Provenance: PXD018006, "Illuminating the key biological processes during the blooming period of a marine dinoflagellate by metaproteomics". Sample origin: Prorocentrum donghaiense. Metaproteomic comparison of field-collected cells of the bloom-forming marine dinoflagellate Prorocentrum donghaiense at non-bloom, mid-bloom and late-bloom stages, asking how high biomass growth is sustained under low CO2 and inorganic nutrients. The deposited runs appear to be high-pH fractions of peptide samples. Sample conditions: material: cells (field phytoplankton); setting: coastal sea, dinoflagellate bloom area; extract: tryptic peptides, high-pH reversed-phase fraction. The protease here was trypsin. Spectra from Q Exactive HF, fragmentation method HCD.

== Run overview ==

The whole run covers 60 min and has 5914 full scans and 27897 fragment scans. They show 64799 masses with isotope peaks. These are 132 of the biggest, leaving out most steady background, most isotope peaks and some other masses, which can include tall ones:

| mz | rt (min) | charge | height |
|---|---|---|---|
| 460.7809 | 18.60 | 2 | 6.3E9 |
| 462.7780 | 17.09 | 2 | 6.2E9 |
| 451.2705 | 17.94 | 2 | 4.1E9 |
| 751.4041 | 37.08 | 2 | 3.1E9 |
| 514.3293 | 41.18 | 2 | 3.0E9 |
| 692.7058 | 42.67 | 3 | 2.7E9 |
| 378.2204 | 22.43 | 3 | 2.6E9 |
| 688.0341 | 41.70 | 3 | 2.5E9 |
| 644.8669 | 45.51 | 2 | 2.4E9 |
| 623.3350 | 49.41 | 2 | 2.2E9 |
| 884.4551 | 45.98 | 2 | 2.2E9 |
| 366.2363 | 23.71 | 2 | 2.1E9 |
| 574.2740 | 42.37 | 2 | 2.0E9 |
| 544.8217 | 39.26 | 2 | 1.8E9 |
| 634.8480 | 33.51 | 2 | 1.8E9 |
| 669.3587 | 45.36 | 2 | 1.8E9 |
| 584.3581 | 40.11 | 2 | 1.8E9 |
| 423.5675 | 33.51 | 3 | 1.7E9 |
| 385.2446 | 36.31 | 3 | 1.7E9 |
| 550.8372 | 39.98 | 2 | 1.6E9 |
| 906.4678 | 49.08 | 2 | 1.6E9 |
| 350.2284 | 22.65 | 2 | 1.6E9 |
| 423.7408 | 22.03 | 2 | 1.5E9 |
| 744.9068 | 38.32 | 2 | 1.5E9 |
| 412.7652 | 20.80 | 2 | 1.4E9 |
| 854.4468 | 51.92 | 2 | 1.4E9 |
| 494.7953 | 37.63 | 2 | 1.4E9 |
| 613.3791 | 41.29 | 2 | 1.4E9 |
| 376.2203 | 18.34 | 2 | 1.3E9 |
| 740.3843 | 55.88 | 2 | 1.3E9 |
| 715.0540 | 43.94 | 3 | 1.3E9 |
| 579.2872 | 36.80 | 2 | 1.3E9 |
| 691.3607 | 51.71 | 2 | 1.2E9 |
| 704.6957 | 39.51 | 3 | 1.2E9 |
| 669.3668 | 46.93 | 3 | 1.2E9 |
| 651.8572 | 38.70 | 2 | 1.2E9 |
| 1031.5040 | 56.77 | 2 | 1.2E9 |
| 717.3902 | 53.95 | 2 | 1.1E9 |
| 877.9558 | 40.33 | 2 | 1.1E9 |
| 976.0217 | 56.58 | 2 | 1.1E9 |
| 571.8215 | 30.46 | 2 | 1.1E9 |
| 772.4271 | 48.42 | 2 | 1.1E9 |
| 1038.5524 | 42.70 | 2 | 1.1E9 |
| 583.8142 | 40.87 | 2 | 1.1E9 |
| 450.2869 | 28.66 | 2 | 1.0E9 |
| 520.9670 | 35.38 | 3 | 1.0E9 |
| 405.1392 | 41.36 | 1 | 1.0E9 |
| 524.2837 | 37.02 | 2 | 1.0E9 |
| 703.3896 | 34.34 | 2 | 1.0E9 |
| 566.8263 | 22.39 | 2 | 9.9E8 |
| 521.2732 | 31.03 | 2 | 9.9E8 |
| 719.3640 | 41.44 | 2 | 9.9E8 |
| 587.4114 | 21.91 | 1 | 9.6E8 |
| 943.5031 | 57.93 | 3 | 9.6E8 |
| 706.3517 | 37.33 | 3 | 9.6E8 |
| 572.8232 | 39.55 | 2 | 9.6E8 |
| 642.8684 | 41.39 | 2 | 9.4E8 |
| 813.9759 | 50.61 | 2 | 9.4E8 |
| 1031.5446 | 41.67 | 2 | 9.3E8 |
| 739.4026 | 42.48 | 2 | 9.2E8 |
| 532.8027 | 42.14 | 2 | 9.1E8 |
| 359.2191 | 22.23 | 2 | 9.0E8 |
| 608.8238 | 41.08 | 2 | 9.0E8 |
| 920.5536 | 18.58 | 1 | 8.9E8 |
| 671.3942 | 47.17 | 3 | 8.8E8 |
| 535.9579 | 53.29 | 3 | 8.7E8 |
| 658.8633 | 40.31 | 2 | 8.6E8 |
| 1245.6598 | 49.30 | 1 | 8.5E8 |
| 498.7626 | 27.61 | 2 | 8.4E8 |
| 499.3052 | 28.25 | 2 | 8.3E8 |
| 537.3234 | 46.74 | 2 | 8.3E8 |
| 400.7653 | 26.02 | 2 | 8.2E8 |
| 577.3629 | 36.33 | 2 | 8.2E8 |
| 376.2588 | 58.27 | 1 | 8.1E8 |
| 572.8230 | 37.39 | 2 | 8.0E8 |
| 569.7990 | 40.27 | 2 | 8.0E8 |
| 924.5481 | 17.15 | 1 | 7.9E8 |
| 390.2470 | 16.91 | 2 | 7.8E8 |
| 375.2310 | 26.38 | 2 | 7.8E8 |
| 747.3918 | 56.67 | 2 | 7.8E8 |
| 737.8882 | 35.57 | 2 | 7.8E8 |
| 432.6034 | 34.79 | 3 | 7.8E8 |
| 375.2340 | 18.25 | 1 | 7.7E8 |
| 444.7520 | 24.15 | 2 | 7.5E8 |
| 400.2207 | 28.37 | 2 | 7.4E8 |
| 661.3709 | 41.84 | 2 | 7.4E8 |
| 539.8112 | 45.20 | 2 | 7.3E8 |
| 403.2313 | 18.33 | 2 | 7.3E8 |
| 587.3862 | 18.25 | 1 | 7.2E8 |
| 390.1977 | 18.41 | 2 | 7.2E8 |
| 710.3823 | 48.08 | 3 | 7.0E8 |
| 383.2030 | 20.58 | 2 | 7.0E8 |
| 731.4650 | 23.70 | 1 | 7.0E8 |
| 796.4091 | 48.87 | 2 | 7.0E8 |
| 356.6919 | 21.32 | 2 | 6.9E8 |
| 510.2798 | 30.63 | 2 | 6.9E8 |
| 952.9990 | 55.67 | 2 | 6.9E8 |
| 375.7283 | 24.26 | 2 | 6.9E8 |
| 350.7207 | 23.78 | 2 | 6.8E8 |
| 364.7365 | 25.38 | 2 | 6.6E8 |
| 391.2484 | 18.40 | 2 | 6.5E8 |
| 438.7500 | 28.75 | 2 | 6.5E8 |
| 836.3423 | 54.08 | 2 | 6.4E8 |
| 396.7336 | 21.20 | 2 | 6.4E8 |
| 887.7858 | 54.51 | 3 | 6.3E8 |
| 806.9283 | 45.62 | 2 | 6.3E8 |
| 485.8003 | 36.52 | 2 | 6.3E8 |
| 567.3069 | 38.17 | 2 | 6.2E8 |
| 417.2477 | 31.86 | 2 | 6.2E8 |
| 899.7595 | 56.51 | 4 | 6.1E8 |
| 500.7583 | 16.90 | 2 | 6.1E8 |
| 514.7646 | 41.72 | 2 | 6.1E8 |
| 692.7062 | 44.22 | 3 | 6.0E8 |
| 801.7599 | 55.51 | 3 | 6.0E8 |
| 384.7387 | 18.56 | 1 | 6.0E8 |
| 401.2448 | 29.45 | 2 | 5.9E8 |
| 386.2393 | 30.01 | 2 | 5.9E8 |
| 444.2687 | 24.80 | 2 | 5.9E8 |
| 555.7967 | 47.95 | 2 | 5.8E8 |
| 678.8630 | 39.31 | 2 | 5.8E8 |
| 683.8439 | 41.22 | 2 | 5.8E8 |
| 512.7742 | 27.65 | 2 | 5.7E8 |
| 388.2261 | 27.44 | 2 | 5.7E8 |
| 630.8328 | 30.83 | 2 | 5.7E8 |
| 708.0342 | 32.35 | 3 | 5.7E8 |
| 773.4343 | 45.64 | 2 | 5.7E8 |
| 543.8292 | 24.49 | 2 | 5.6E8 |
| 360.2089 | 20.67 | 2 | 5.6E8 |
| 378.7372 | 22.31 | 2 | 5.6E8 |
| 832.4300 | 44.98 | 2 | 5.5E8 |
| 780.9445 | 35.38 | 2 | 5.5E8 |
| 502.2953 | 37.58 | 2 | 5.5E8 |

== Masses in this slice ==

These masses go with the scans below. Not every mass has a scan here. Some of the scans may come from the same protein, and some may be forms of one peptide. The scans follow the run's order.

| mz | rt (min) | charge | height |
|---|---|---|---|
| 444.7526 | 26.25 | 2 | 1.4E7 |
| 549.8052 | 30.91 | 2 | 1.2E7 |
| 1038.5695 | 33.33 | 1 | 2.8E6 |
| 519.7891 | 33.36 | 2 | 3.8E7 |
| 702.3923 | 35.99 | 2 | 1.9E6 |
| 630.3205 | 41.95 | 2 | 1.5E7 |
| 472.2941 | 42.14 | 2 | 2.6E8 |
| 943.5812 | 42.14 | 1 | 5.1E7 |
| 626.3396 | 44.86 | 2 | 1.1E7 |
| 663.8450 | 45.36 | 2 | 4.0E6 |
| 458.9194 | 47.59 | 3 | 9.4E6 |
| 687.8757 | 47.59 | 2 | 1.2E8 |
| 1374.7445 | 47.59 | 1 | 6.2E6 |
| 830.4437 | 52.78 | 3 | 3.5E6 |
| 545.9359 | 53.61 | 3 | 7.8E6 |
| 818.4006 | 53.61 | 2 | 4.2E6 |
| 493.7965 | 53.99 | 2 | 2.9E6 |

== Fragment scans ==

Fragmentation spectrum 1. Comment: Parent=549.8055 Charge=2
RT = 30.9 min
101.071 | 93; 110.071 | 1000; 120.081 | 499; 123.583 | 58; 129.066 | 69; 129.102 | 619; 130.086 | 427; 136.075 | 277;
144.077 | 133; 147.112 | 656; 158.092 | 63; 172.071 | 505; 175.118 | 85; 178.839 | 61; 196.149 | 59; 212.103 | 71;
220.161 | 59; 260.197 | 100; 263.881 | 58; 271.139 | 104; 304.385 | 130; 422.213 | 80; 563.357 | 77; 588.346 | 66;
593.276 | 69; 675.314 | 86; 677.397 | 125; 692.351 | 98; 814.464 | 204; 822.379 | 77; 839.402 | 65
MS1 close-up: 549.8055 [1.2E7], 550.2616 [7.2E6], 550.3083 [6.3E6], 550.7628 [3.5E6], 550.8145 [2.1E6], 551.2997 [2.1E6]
Peak labels:
| m/z | ion |
|---|---|
| 147.112 | y1 |
| 260.197 | y2 |
| 563.357 | y5 |
| 677.397 | y6 |
| 814.464 | y7 |
| 172.071 | b1 |
| 422.213 | b3 |
| 593.276 | b5 |
| 692.351 | b6 |
| 839.402 | b7 |
| 129.102 | y1-H2O |
| 130.086 | y1-NH3 |
| 675.314 | b6-NH3 |
| 822.379 | b7-NH3 |
| 144.077 | a1 |
| 271.139 | int(NGV) |
| 101.071 | immonium Q |
| 110.071 | immonium H |
| 120.081 | immonium F |
Putative peptide: [Carbamyl]-QLHNGVFLK [fairly confident, 90%]
From: 60S ribosomal protein L7 (PCOR1329_LOCUS8252, A0ABN9Q3F0, Prorocentrum cordatum)

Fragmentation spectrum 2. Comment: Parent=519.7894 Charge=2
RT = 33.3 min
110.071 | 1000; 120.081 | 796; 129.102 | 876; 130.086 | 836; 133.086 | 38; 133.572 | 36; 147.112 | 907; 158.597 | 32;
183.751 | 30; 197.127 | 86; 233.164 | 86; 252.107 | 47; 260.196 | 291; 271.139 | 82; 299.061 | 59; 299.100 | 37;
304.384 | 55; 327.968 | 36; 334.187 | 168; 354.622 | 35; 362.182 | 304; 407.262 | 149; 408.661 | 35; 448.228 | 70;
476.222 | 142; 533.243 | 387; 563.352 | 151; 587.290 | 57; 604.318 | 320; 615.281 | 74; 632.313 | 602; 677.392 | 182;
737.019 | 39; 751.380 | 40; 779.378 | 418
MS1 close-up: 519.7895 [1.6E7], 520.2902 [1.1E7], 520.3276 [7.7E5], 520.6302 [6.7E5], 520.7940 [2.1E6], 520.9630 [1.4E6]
Compared with scan 1, the neutral mass is about 60.03 Da lighter. The peaks in common include that scan's y1, y2, y5 and y6. Shifted by that mass: that scan's b3 to 362.182, b5 to 533.243, b6 to 632.313, b7 to 779.378.
Peak labels:
| m/z | ion |
|---|---|
| 147.112 | y1 |
| 260.196 | y2 |
| 407.262 | y3 |
| 563.352 | y5 |
| 677.392 | y6 |
| 362.182 | b3 |
| 476.222 | b4 |
| 533.243 | b5 |
| 632.313 | b6 |
| 779.378 | b7 |
| 129.102 | y1-H2O |
| 130.086 | y1-NH3 |
| 615.281 | b6-NH3 |
| 197.127 | a2 |
| 334.187 | a3 |
| 448.228 | a4 |
| 604.318 | a6 |
| 751.380 | a7 |
| 252.107 | int(HN) |
| 271.139 | int(NGV) |
| 110.071 | immonium H |
| 120.081 | immonium F |
Putative peptide: [Gln->pyro-Glu]-QLHNGVFLK [confident, 99%]
From: 60S ribosomal protein L7 (PCOR1329_LOCUS8252, A0ABN9Q3F0, Prorocentrum cordatum)

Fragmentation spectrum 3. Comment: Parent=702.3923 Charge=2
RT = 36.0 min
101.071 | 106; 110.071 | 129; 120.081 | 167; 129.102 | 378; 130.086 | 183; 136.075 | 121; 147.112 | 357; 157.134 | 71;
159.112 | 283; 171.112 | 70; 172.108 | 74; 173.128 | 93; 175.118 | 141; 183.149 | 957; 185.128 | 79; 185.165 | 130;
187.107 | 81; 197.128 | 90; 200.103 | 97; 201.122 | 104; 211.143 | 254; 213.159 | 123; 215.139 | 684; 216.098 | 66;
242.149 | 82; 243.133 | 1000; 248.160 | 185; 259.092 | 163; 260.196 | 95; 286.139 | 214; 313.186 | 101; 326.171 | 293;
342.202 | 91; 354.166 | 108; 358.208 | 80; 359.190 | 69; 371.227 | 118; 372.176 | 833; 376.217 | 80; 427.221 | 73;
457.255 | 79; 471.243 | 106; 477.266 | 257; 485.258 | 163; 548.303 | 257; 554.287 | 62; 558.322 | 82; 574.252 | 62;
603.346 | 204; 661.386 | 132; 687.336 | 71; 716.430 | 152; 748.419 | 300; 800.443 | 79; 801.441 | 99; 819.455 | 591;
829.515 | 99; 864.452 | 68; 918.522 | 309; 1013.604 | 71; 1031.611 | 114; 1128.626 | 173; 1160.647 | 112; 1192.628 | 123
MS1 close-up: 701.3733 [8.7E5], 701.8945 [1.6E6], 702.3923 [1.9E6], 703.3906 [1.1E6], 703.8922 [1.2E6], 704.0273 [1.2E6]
Peak labels:
| m/z | ion |
|---|---|
| 147.112 | y1 |
| 248.160 | y2 |
| 376.217 | y3 |
| 477.266 | y4 |
| 548.303 | y5 |
| 661.386 | y6 |
| 748.419 | y7 |
| 819.455 | y8 |
| 918.522 | y9 |
| 1031.611 | y10 |
| 1160.647 | y11 |
| 243.133 | b2 |
| 372.176 | b3 |
| 485.258 | b4 |
| 129.102 | y1-H2O |
| 130.086 | y1-NH3 |
| 358.208 | y3-H2O |
| 359.190 | y3-NH3 |
| 801.441 | y8-H2O |
| 1013.604 | y10-H2O |
| 354.166 | b3-H2O |
| 215.139 | a2 |
| 157.134 | int(IA-CO) |
| 171.112 | int(VA) |
| 173.128 | int(SI-CO) |
| 185.128 | int(IA) |
| 185.165 | int(LV-CO) |
| 201.122 | int(SI) |
| 213.159 | int(LV) |
| 259.092 | int(EE) |
| 342.202 | int(ELV) |
| 371.227 | int(LVAS) |
| 471.243 | int(EELV) |
| 101.071 | immonium Q |
Putative peptide: IEELVASIATQTK as its M+1 isotope [confident, 99%]
From: Uncharacterized protein (PCOR1329_LOCUS79703, A0ABN9XTJ8, Prorocentrum cordatum)

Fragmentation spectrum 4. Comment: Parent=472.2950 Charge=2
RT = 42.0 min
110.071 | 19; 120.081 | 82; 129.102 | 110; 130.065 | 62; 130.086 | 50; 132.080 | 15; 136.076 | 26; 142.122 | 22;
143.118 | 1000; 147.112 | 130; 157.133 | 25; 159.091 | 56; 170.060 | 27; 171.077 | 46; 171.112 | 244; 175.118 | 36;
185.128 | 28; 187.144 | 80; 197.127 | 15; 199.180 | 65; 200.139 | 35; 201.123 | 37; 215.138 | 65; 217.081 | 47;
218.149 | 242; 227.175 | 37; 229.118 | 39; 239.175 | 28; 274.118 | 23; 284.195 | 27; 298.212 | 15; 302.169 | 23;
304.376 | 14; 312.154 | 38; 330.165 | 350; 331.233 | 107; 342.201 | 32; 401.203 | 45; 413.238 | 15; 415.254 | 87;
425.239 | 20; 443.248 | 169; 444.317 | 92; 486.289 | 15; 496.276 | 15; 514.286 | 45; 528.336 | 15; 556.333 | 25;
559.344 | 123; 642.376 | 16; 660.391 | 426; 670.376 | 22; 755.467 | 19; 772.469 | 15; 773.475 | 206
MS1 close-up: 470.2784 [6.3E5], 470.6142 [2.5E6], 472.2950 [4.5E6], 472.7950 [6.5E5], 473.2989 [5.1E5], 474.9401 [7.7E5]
Peak labels:
| m/z | ion |
|---|---|
| 147.112 | y1 |
| 218.149 | y2 |
| 331.233 | y3 |
| 444.317 | y4 |
| 559.344 | y5 |
| 660.391 | y6 |
| 773.475 | y7 |
| 171.112 | b2 |
| 284.195 | b3 |
| 129.102 | y1-H2O |
| 130.086 | y1-NH3 |
| 200.139 | y2-H2O |
| 201.123 | y2-NH3 |
| 642.376 | y6-H2O |
| 755.467 | y7-H2O |
| 143.118 | a2 |
| 157.133 | int(IA-CO) |
| 185.128 | int(IA) |
| 187.144 | int(IT-CO) |
| 197.127 | int(IT-H2O) |
| 199.180 | int(LI-CO) |
| 215.138 | int(IT) |
| 217.081 | int(TD) |
| 227.175 | int(LI) |
| 229.118 | int(DL) |
| 298.212 | int(LIA) |
| 312.154 | int(ITD-H2O) |
| 330.165 | int(ITD) |
| 342.201 | int(DLI) |
| 413.238 | int(DLIA) |
| 443.248 | int(LITD) |
Putative peptide: GLITDLIAK [confident, 99%]
From: a variant or close relative of Uncharacterized protein (PCOR1329_LOCUS79703, A0ABN9XTJ8, Prorocentrum cordatum)

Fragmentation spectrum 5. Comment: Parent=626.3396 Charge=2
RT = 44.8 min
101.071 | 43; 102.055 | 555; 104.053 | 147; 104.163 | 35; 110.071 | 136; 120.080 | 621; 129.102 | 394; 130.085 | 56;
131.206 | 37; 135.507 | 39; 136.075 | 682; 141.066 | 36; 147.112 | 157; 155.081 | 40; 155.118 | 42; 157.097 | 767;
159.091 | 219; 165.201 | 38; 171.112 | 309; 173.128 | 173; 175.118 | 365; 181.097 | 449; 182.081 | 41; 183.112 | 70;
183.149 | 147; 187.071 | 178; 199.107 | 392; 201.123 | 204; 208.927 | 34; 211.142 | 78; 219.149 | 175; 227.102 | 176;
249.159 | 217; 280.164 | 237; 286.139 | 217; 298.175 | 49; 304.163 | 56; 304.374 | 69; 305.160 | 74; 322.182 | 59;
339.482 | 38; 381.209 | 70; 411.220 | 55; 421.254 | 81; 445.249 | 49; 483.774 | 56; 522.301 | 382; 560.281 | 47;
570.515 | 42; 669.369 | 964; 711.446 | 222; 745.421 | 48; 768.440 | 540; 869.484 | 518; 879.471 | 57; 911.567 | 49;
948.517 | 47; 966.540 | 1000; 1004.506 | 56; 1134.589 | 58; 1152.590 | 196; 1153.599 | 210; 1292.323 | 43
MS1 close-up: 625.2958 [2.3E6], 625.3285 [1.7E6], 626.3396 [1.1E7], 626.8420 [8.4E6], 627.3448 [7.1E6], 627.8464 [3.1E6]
Peak labels:
| m/z | ion |
|---|---|
| 175.118 | y1 |
| 322.182 | y2 |
| 421.254 | y3 |
| 522.301 | y4 |
| 669.369 | y5 |
| 768.440 | y6 |
| 869.484 | y7 |
| 966.540 | y8 |
| 483.774 | y8^2 |
| 1152.590 | y10 |
| 157.097 | b2 |
| 286.139 | b3 |
| 305.160 | y2-NH3 |
| 1134.589 | y10-H2O |
| 129.102 | a2 |
| 171.112 | int(PT-CO) |
| 173.128 | int(TV-CO) |
| 181.097 | int(PT-H2O) |
| 183.112 | int(TV-H2O) |
| 187.071 | int(GE) |
| 199.107 | int(PT) |
| 201.123 | int(TV) |
| 227.102 | int(EP) |
| 280.164 | int(PTV-H2O) |
| 298.175 | int(PTV) |
| 102.055 | immonium E |
| 120.080 | immonium F |
| 1153.599 | y10+i |
Putative peptide: VGEPTVFTVFR [confident, 99%]
From: Protease Do-like PDZ domain-containing protein (PCOR1329_LOCUS14260, A0ABN9QRA9, Prorocentrum cordatum)

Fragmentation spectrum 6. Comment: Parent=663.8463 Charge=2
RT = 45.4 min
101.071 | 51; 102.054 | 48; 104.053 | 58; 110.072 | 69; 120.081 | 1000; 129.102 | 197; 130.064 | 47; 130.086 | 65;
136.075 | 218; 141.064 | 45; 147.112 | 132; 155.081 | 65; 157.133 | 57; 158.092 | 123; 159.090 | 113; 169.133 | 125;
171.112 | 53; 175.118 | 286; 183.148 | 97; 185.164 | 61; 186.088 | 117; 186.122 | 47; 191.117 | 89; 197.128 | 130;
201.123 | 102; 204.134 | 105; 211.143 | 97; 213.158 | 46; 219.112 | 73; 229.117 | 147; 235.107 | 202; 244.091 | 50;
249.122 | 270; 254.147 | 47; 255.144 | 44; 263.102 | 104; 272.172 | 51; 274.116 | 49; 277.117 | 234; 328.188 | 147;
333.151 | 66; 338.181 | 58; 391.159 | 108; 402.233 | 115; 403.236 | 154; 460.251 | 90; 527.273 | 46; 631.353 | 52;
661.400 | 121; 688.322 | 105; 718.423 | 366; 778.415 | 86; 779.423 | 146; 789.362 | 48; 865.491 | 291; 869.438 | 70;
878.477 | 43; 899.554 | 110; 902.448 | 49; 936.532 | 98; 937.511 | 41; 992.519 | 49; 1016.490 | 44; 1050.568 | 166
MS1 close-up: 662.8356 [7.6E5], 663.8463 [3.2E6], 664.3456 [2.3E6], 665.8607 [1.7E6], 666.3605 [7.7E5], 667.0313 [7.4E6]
Peak labels:
| m/z | ion |
|---|---|
| 175.118 | y1 |
| 338.181 | y2 |
| 661.400 | y5 |
| 718.423 | y6 |
| 865.491 | y7 |
| 936.532 | y8 |
| 1050.568 | y9 |
| 277.117 | b2 |
| 391.159 | b3 |
| 158.092 | y1-NH3 |
| 460.251 | y8-NH3^2 |
| 249.122 | a2 |
| 155.081 | int(GP) |
| 183.148 | int(PL-CO) |
| 186.088 | int(NA) |
| 191.117 | int(AF-CO) |
| 211.143 | int(PL) |
| 219.112 | int(AF) |
| 244.091 | int(EN) |
| 102.054 | immonium E |
| 120.081 | immonium F |
| 136.075 | immonium Y |
Putative peptide: FENAFGPLLYR [confident, 99%]
From: Uncharacterized protein (PCOR1329_LOCUS75880, A0ABN9XI61, Prorocentrum cordatum)

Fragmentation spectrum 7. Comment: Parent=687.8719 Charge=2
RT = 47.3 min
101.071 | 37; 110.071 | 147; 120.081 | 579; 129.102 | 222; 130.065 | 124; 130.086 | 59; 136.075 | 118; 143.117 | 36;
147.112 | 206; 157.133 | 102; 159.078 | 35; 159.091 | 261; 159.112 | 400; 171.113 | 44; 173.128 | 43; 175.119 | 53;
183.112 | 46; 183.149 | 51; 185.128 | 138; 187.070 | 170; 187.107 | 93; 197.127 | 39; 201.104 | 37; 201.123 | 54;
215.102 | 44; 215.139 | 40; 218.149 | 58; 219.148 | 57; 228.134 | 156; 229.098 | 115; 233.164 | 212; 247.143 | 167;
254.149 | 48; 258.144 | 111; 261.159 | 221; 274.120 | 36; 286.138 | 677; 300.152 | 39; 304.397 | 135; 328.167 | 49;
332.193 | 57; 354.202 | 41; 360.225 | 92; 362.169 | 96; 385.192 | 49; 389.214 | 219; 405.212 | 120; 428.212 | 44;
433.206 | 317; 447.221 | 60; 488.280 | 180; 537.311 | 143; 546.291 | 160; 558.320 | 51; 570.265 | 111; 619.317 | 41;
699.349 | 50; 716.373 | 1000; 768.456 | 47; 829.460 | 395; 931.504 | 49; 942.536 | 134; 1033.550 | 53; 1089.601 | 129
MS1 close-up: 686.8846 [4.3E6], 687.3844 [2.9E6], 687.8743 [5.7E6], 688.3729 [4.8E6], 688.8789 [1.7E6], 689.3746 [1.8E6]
Peak labels:
| m/z | ion |
|---|---|
| 147.112 | y1 |
| 218.149 | y2 |
| 332.193 | y3 |
| 389.214 | y4 |
| 488.280 | y5 |
| 619.317 | y6 |
| 716.373 | y7 |
| 829.460 | y8 |
| 942.536 | y9 |
| 1089.601 | y10 |
| 187.070 | b2 |
| 286.138 | b3 |
| 433.206 | b4 |
| 546.291 | b5 |
| 129.102 | y1-H2O |
| 130.086 | y1-NH3 |
| 201.123 | y2-NH3 |
| 699.349 | y7-NH3 |
| 159.078 | a2 |
| 258.144 | a3 |
| 405.212 | a4 |
| 187.107 | int(DV-CO) |
| 201.104 | int(PM-CO) |
| 215.102 | int(DV) |
| 219.148 | int(VF-CO) |
| 229.098 | int(PM) |
| 233.164 | int(FI-CO) |
| 247.143 | int(VF) |
| 261.159 | int(FI) |
| 328.167 | int(PMV) |
| 360.225 | int(VFI) |
| 362.169 | int(DVF) |
| 385.192 | int(PMVG) |
| 570.265 | int(PMVGNA) |
| 120.081 | immonium F |
Putative peptide: ADVFIIPMVGNAK [fairly confident, 90%]
From: HpcH/HpaI aldolase/citrate lyase domain-containing protein (PCOR1329_LOCUS28404, A0ABN9SBY0, Prorocentrum cordatum)

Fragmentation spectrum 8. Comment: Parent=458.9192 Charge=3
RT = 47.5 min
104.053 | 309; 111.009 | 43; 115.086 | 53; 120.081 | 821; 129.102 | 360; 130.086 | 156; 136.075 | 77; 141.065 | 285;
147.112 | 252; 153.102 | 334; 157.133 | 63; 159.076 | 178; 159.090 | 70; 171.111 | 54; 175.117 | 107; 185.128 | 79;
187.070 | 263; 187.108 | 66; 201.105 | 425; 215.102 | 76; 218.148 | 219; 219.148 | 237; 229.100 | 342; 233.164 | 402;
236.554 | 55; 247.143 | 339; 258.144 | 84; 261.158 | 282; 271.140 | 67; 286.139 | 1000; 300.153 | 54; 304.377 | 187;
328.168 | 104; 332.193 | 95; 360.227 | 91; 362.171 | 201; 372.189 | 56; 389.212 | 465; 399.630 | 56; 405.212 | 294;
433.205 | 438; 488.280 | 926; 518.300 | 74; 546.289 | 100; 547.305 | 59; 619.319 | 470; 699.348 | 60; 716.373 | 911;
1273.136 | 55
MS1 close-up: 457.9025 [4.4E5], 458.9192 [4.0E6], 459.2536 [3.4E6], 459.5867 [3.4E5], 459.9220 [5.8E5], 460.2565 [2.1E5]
The same neutral mass as scan 7, in a different charge state and at about the same time. Shared peaks include that scan's b5, y1, y2, y3, y4, y5, y6 and y7.
Peak labels:
| m/z | ion |
|---|---|
| 147.112 | y1 |
| 218.148 | y2 |
| 332.193 | y3 |
| 389.212 | y4 |
| 488.280 | y5 |
| 619.319 | y6 |
| 716.373 | y7 |
| 187.070 | b2 |
| 286.139 | b3 |
| 433.205 | b4 |
| 546.289 | b5 |
| 129.102 | y1-H2O |
| 130.086 | y1-NH3 |
| 372.189 | y4-NH3 |
| 699.348 | y7-NH3 |
| 159.076 | a2 |
| 258.144 | a3 |
| 405.212 | a4 |
| 187.108 | int(DV-CO) |
| 201.105 | int(PM-CO) |
| 215.102 | int(DV) |
| 219.148 | int(VF-CO) |
| 229.100 | int(PM) |
| 233.164 | int(FI-CO) |
| 247.143 | int(VF) |
| 261.158 | int(FI) |
| 271.140 | int(VGN) |
| 328.168 | int(PMV) |
| 360.227 | int(VFI) |
| 362.171 | int(DVF) |
| 104.053 | immonium M |
| 120.081 | immonium F |
Putative peptide: ADVFIIPMVGNAK [confident, 99%]
From: HpcH/HpaI aldolase/citrate lyase domain-containing protein (PCOR1329_LOCUS28404, A0ABN9SBY0, Prorocentrum cordatum)

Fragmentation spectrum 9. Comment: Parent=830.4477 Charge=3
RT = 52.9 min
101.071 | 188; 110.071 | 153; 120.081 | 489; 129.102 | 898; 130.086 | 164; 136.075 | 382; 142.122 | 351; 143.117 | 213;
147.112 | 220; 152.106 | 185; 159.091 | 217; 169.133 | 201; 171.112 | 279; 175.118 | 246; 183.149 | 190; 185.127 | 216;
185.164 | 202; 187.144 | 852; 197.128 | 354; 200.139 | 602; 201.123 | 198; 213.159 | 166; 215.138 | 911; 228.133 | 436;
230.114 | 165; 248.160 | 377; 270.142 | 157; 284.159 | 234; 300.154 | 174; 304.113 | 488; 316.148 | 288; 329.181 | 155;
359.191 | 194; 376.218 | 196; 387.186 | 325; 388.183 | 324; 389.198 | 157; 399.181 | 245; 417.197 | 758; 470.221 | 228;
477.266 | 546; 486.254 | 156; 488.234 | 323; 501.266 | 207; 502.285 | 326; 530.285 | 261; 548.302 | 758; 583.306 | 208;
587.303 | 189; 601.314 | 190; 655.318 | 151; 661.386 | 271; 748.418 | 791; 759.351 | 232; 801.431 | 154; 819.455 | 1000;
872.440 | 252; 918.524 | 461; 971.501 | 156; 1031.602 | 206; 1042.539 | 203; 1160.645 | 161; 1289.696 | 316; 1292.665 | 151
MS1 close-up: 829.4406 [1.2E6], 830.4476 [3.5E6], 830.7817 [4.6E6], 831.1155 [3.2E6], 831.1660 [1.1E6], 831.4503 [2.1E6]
Peak labels:
| m/z | ion |
|---|---|
| 147.112 | y1 |
| 248.160 | y2 |
| 376.218 | y3 |
| 477.266 | y4 |
| 548.302 | y5 |
| 661.386 | y6 |
| 748.418 | y7 |
| 819.455 | y8 |
| 918.524 | y9 |
| 1031.602 | y10 |
| 1160.645 | y11 |
| 1289.696 | y12 |
| 201.123 | b2 |
| 587.303 | b6 |
| 129.102 | y1-H2O |
| 130.086 | y1-NH3 |
| 359.191 | y3-NH3 |
| 270.142 | b3-H2O |
| 300.154 | int(DIA) |
| 316.148 | int(SDI) |
| 387.186 | int(SDIA) |
| 101.071 | immonium Q |
Putative peptide: LSSDIAVSEGKIEELVASIATQTK [confident, 99%]
From: Uncharacterized protein (PCOR1329_LOCUS79703, A0ABN9XTJ8, Prorocentrum cordatum)

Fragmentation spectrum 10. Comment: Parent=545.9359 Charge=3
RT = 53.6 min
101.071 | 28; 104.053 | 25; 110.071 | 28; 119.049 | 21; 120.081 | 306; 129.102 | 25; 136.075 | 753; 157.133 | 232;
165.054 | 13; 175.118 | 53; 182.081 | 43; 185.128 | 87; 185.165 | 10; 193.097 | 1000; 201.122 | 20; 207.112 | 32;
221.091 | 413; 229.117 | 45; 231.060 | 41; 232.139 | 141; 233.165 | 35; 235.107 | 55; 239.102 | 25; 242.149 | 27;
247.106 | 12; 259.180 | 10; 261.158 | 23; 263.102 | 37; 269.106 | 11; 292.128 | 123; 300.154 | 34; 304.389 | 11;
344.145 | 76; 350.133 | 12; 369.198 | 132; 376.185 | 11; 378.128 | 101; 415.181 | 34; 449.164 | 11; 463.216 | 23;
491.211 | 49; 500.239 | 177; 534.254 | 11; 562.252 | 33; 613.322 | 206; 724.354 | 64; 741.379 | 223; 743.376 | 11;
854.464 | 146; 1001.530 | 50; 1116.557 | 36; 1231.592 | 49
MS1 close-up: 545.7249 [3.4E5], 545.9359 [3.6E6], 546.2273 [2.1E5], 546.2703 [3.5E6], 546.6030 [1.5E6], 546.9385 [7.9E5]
Peak labels:
| m/z | ion |
|---|---|
| 175.118 | y1 |
| 232.139 | y2 |
| 369.198 | y3 |
| 500.239 | y4 |
| 613.322 | y5 |
| 741.379 | y6 |
| 854.464 | y7 |
| 1001.530 | y8 |
| 1116.557 | y9 |
| 1231.592 | y10 |
| 221.091 | b2 |
| 292.128 | b3 |
| 724.354 | y6-NH3 |
| 193.097 | a2 |
| 157.133 | int(AL-CO) |
| 185.128 | int(AL) |
| 201.122 | int(LD-CO) |
| 207.112 | int(YA-CO) |
| 229.117 | int(LD) |
| 231.060 | int(DD) |
| 233.165 | int(FL-CO) |
| 235.107 | int(YA) |
| 242.149 | int(LQ) |
| 261.158 | int(FL) |
| 263.102 | int(DF) |
| 269.106 | int(MH) |
| 300.154 | int(ALD) |
| 344.145 | int(LDD) |
| 376.185 | int(DFL) |
| 378.128 | int(DDF) |
| 415.181 | int(ALDD) |
| 463.216 | int(YALD) |
| 491.211 | int(LDDF) |
| 101.071 | immonium Q |
| 104.053 | immonium M |
| 110.071 | immonium H |
| 120.081 | immonium F |
| 136.075 | immonium Y |
Putative peptide: GYALDDFLQLMHGR [confident, 99%]
From: AAA+ ATPase domain-containing protein (PCOR1329_LOCUS17130, A0ABN9R6F1, Prorocentrum cordatum)

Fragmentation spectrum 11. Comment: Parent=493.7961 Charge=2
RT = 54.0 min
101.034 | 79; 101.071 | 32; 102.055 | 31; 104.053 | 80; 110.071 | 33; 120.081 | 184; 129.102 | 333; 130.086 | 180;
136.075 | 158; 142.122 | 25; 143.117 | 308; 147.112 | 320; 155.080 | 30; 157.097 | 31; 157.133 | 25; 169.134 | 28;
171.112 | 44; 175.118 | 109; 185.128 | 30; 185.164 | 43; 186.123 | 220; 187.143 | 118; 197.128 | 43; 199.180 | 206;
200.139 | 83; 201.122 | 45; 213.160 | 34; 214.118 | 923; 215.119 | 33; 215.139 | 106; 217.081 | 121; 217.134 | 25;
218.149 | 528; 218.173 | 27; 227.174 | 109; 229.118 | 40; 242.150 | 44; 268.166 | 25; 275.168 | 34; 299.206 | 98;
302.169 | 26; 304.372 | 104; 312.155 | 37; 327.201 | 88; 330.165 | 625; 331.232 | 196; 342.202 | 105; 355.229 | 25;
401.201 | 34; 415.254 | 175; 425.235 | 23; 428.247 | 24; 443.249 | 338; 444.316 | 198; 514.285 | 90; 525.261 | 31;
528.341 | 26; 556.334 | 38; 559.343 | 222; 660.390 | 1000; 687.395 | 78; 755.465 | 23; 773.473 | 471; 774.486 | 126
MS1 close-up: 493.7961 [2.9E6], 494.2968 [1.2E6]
Against scan 4, the neutral mass is about 43.00 Da heavier. Shared peaks include that scan's y1, y2, y3, y4, y5, y6 and y7. Moved by the same mass: that scan's b2 to 214.118, b3 to 327.201.
Peak labels:
| m/z | ion |
|---|---|
| 147.112 | y1 |
| 218.149 | y2 |
| 331.232 | y3 |
| 444.316 | y4 |
| 559.343 | y5 |
| 660.390 | y6 |
| 773.473 | y7 |
| 101.034 | b1 |
| 214.118 | b2 |
| 327.201 | b3 |
| 428.247 | b4 |
| 129.102 | y1-H2O |
| 130.086 | y1-NH3 |
| 200.139 | y2-H2O |
| 201.122 | y2-NH3 |
| 755.465 | y7-H2O |
| 525.261 | b5-H2O |
| 186.123 | a2 |
| 299.206 | a3 |
| 157.133 | int(IA-CO) |
| 185.128 | int(IA) |
| 187.143 | int(IT-CO) |
| 197.128 | int(IT-H2O) |
| 199.180 | int(LI-CO) |
| 215.139 | int(IT) |
| 217.081 | int(TD) |
| 227.174 | int(LI) |
| 229.118 | int(DL) |
| 312.155 | int(ITD-H2O) |
| 330.165 | int(ITD) |
| 342.202 | int(DLI) |
| 443.249 | int(LITD) |
| 215.119 | b2+i |
Putative peptide: [Carbamyl]-GLITDLIAK [fairly confident, 85%]
From: a variant or close relative of Uncharacterized protein (PCOR1329_LOCUS79703, A0ABN9XTJ8, Prorocentrum cordatum)

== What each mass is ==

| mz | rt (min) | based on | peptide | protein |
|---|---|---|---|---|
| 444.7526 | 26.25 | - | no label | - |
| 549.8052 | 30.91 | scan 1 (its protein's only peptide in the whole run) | [Carbamyl]-QLHNGVFLK | 60S ribosomal protein L7 (A0ABN9Q3F0) (rests on one peptide) |
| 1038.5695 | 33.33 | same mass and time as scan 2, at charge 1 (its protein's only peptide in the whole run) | [Gln->pyro-Glu]-QLHNGVFLK | 60S ribosomal protein L7 (A0ABN9Q3F0) (rests on one peptide) |
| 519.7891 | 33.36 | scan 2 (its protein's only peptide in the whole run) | [Gln->pyro-Glu]-QLHNGVFLK | 60S ribosomal protein L7 (A0ABN9Q3F0) (rests on one peptide) |
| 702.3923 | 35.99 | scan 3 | IEELVASIATQTK as its M+1 isotope | Uncharacterized protein (A0ABN9XTJ8) |
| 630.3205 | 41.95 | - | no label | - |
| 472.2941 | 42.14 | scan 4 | GLITDLIAK | a variant or close relative of Uncharacterized protein (A0ABN9XTJ8) |
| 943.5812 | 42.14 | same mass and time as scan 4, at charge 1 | GLITDLIAK | a variant or close relative of Uncharacterized protein (A0ABN9XTJ8) |
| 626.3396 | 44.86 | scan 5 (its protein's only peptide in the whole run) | VGEPTVFTVFR | Protease Do-like PDZ domain-containing protein (A0ABN9QRA9) (rests on one peptide) |
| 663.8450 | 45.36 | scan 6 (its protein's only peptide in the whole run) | FENAFGPLLYR | Uncharacterized protein (A0ABN9XI61) (rests on one peptide) |
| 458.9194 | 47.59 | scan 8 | ADVFIIPMVGNAK | HpcH/HpaI aldolase/citrate lyase domain-containing protein (A0ABN9SBY0) |
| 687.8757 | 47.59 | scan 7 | ADVFIIPMVGNAK | HpcH/HpaI aldolase/citrate lyase domain-containing protein (A0ABN9SBY0) |
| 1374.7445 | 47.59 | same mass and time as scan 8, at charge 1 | ADVFIIPMVGNAK | HpcH/HpaI aldolase/citrate lyase domain-containing protein (A0ABN9SBY0) |
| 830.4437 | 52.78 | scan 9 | LSSDIAVSEGKIEELVASIATQTK | Uncharacterized protein (A0ABN9XTJ8) |
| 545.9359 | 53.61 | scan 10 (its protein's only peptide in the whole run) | GYALDDFLQLMHGR | AAA+ ATPase domain-containing protein (A0ABN9R6F1) (rests on one peptide) |
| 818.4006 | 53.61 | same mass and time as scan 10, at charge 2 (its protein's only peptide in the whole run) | GYALDDFLQLMHGR | AAA+ ATPase domain-containing protein (A0ABN9R6F1) (rests on one peptide) |
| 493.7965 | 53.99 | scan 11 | [Carbamyl]-GLITDLIAK | a variant or close relative of Uncharacterized protein (A0ABN9XTJ8) |

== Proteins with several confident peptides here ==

- Scans 3, 4, 9 and 11: 3 peptides of Uncharacterized protein (PCOR1329_LOCUS79703, A0ABN9XTJ8, Prorocentrum cordatum) or of its close relatives.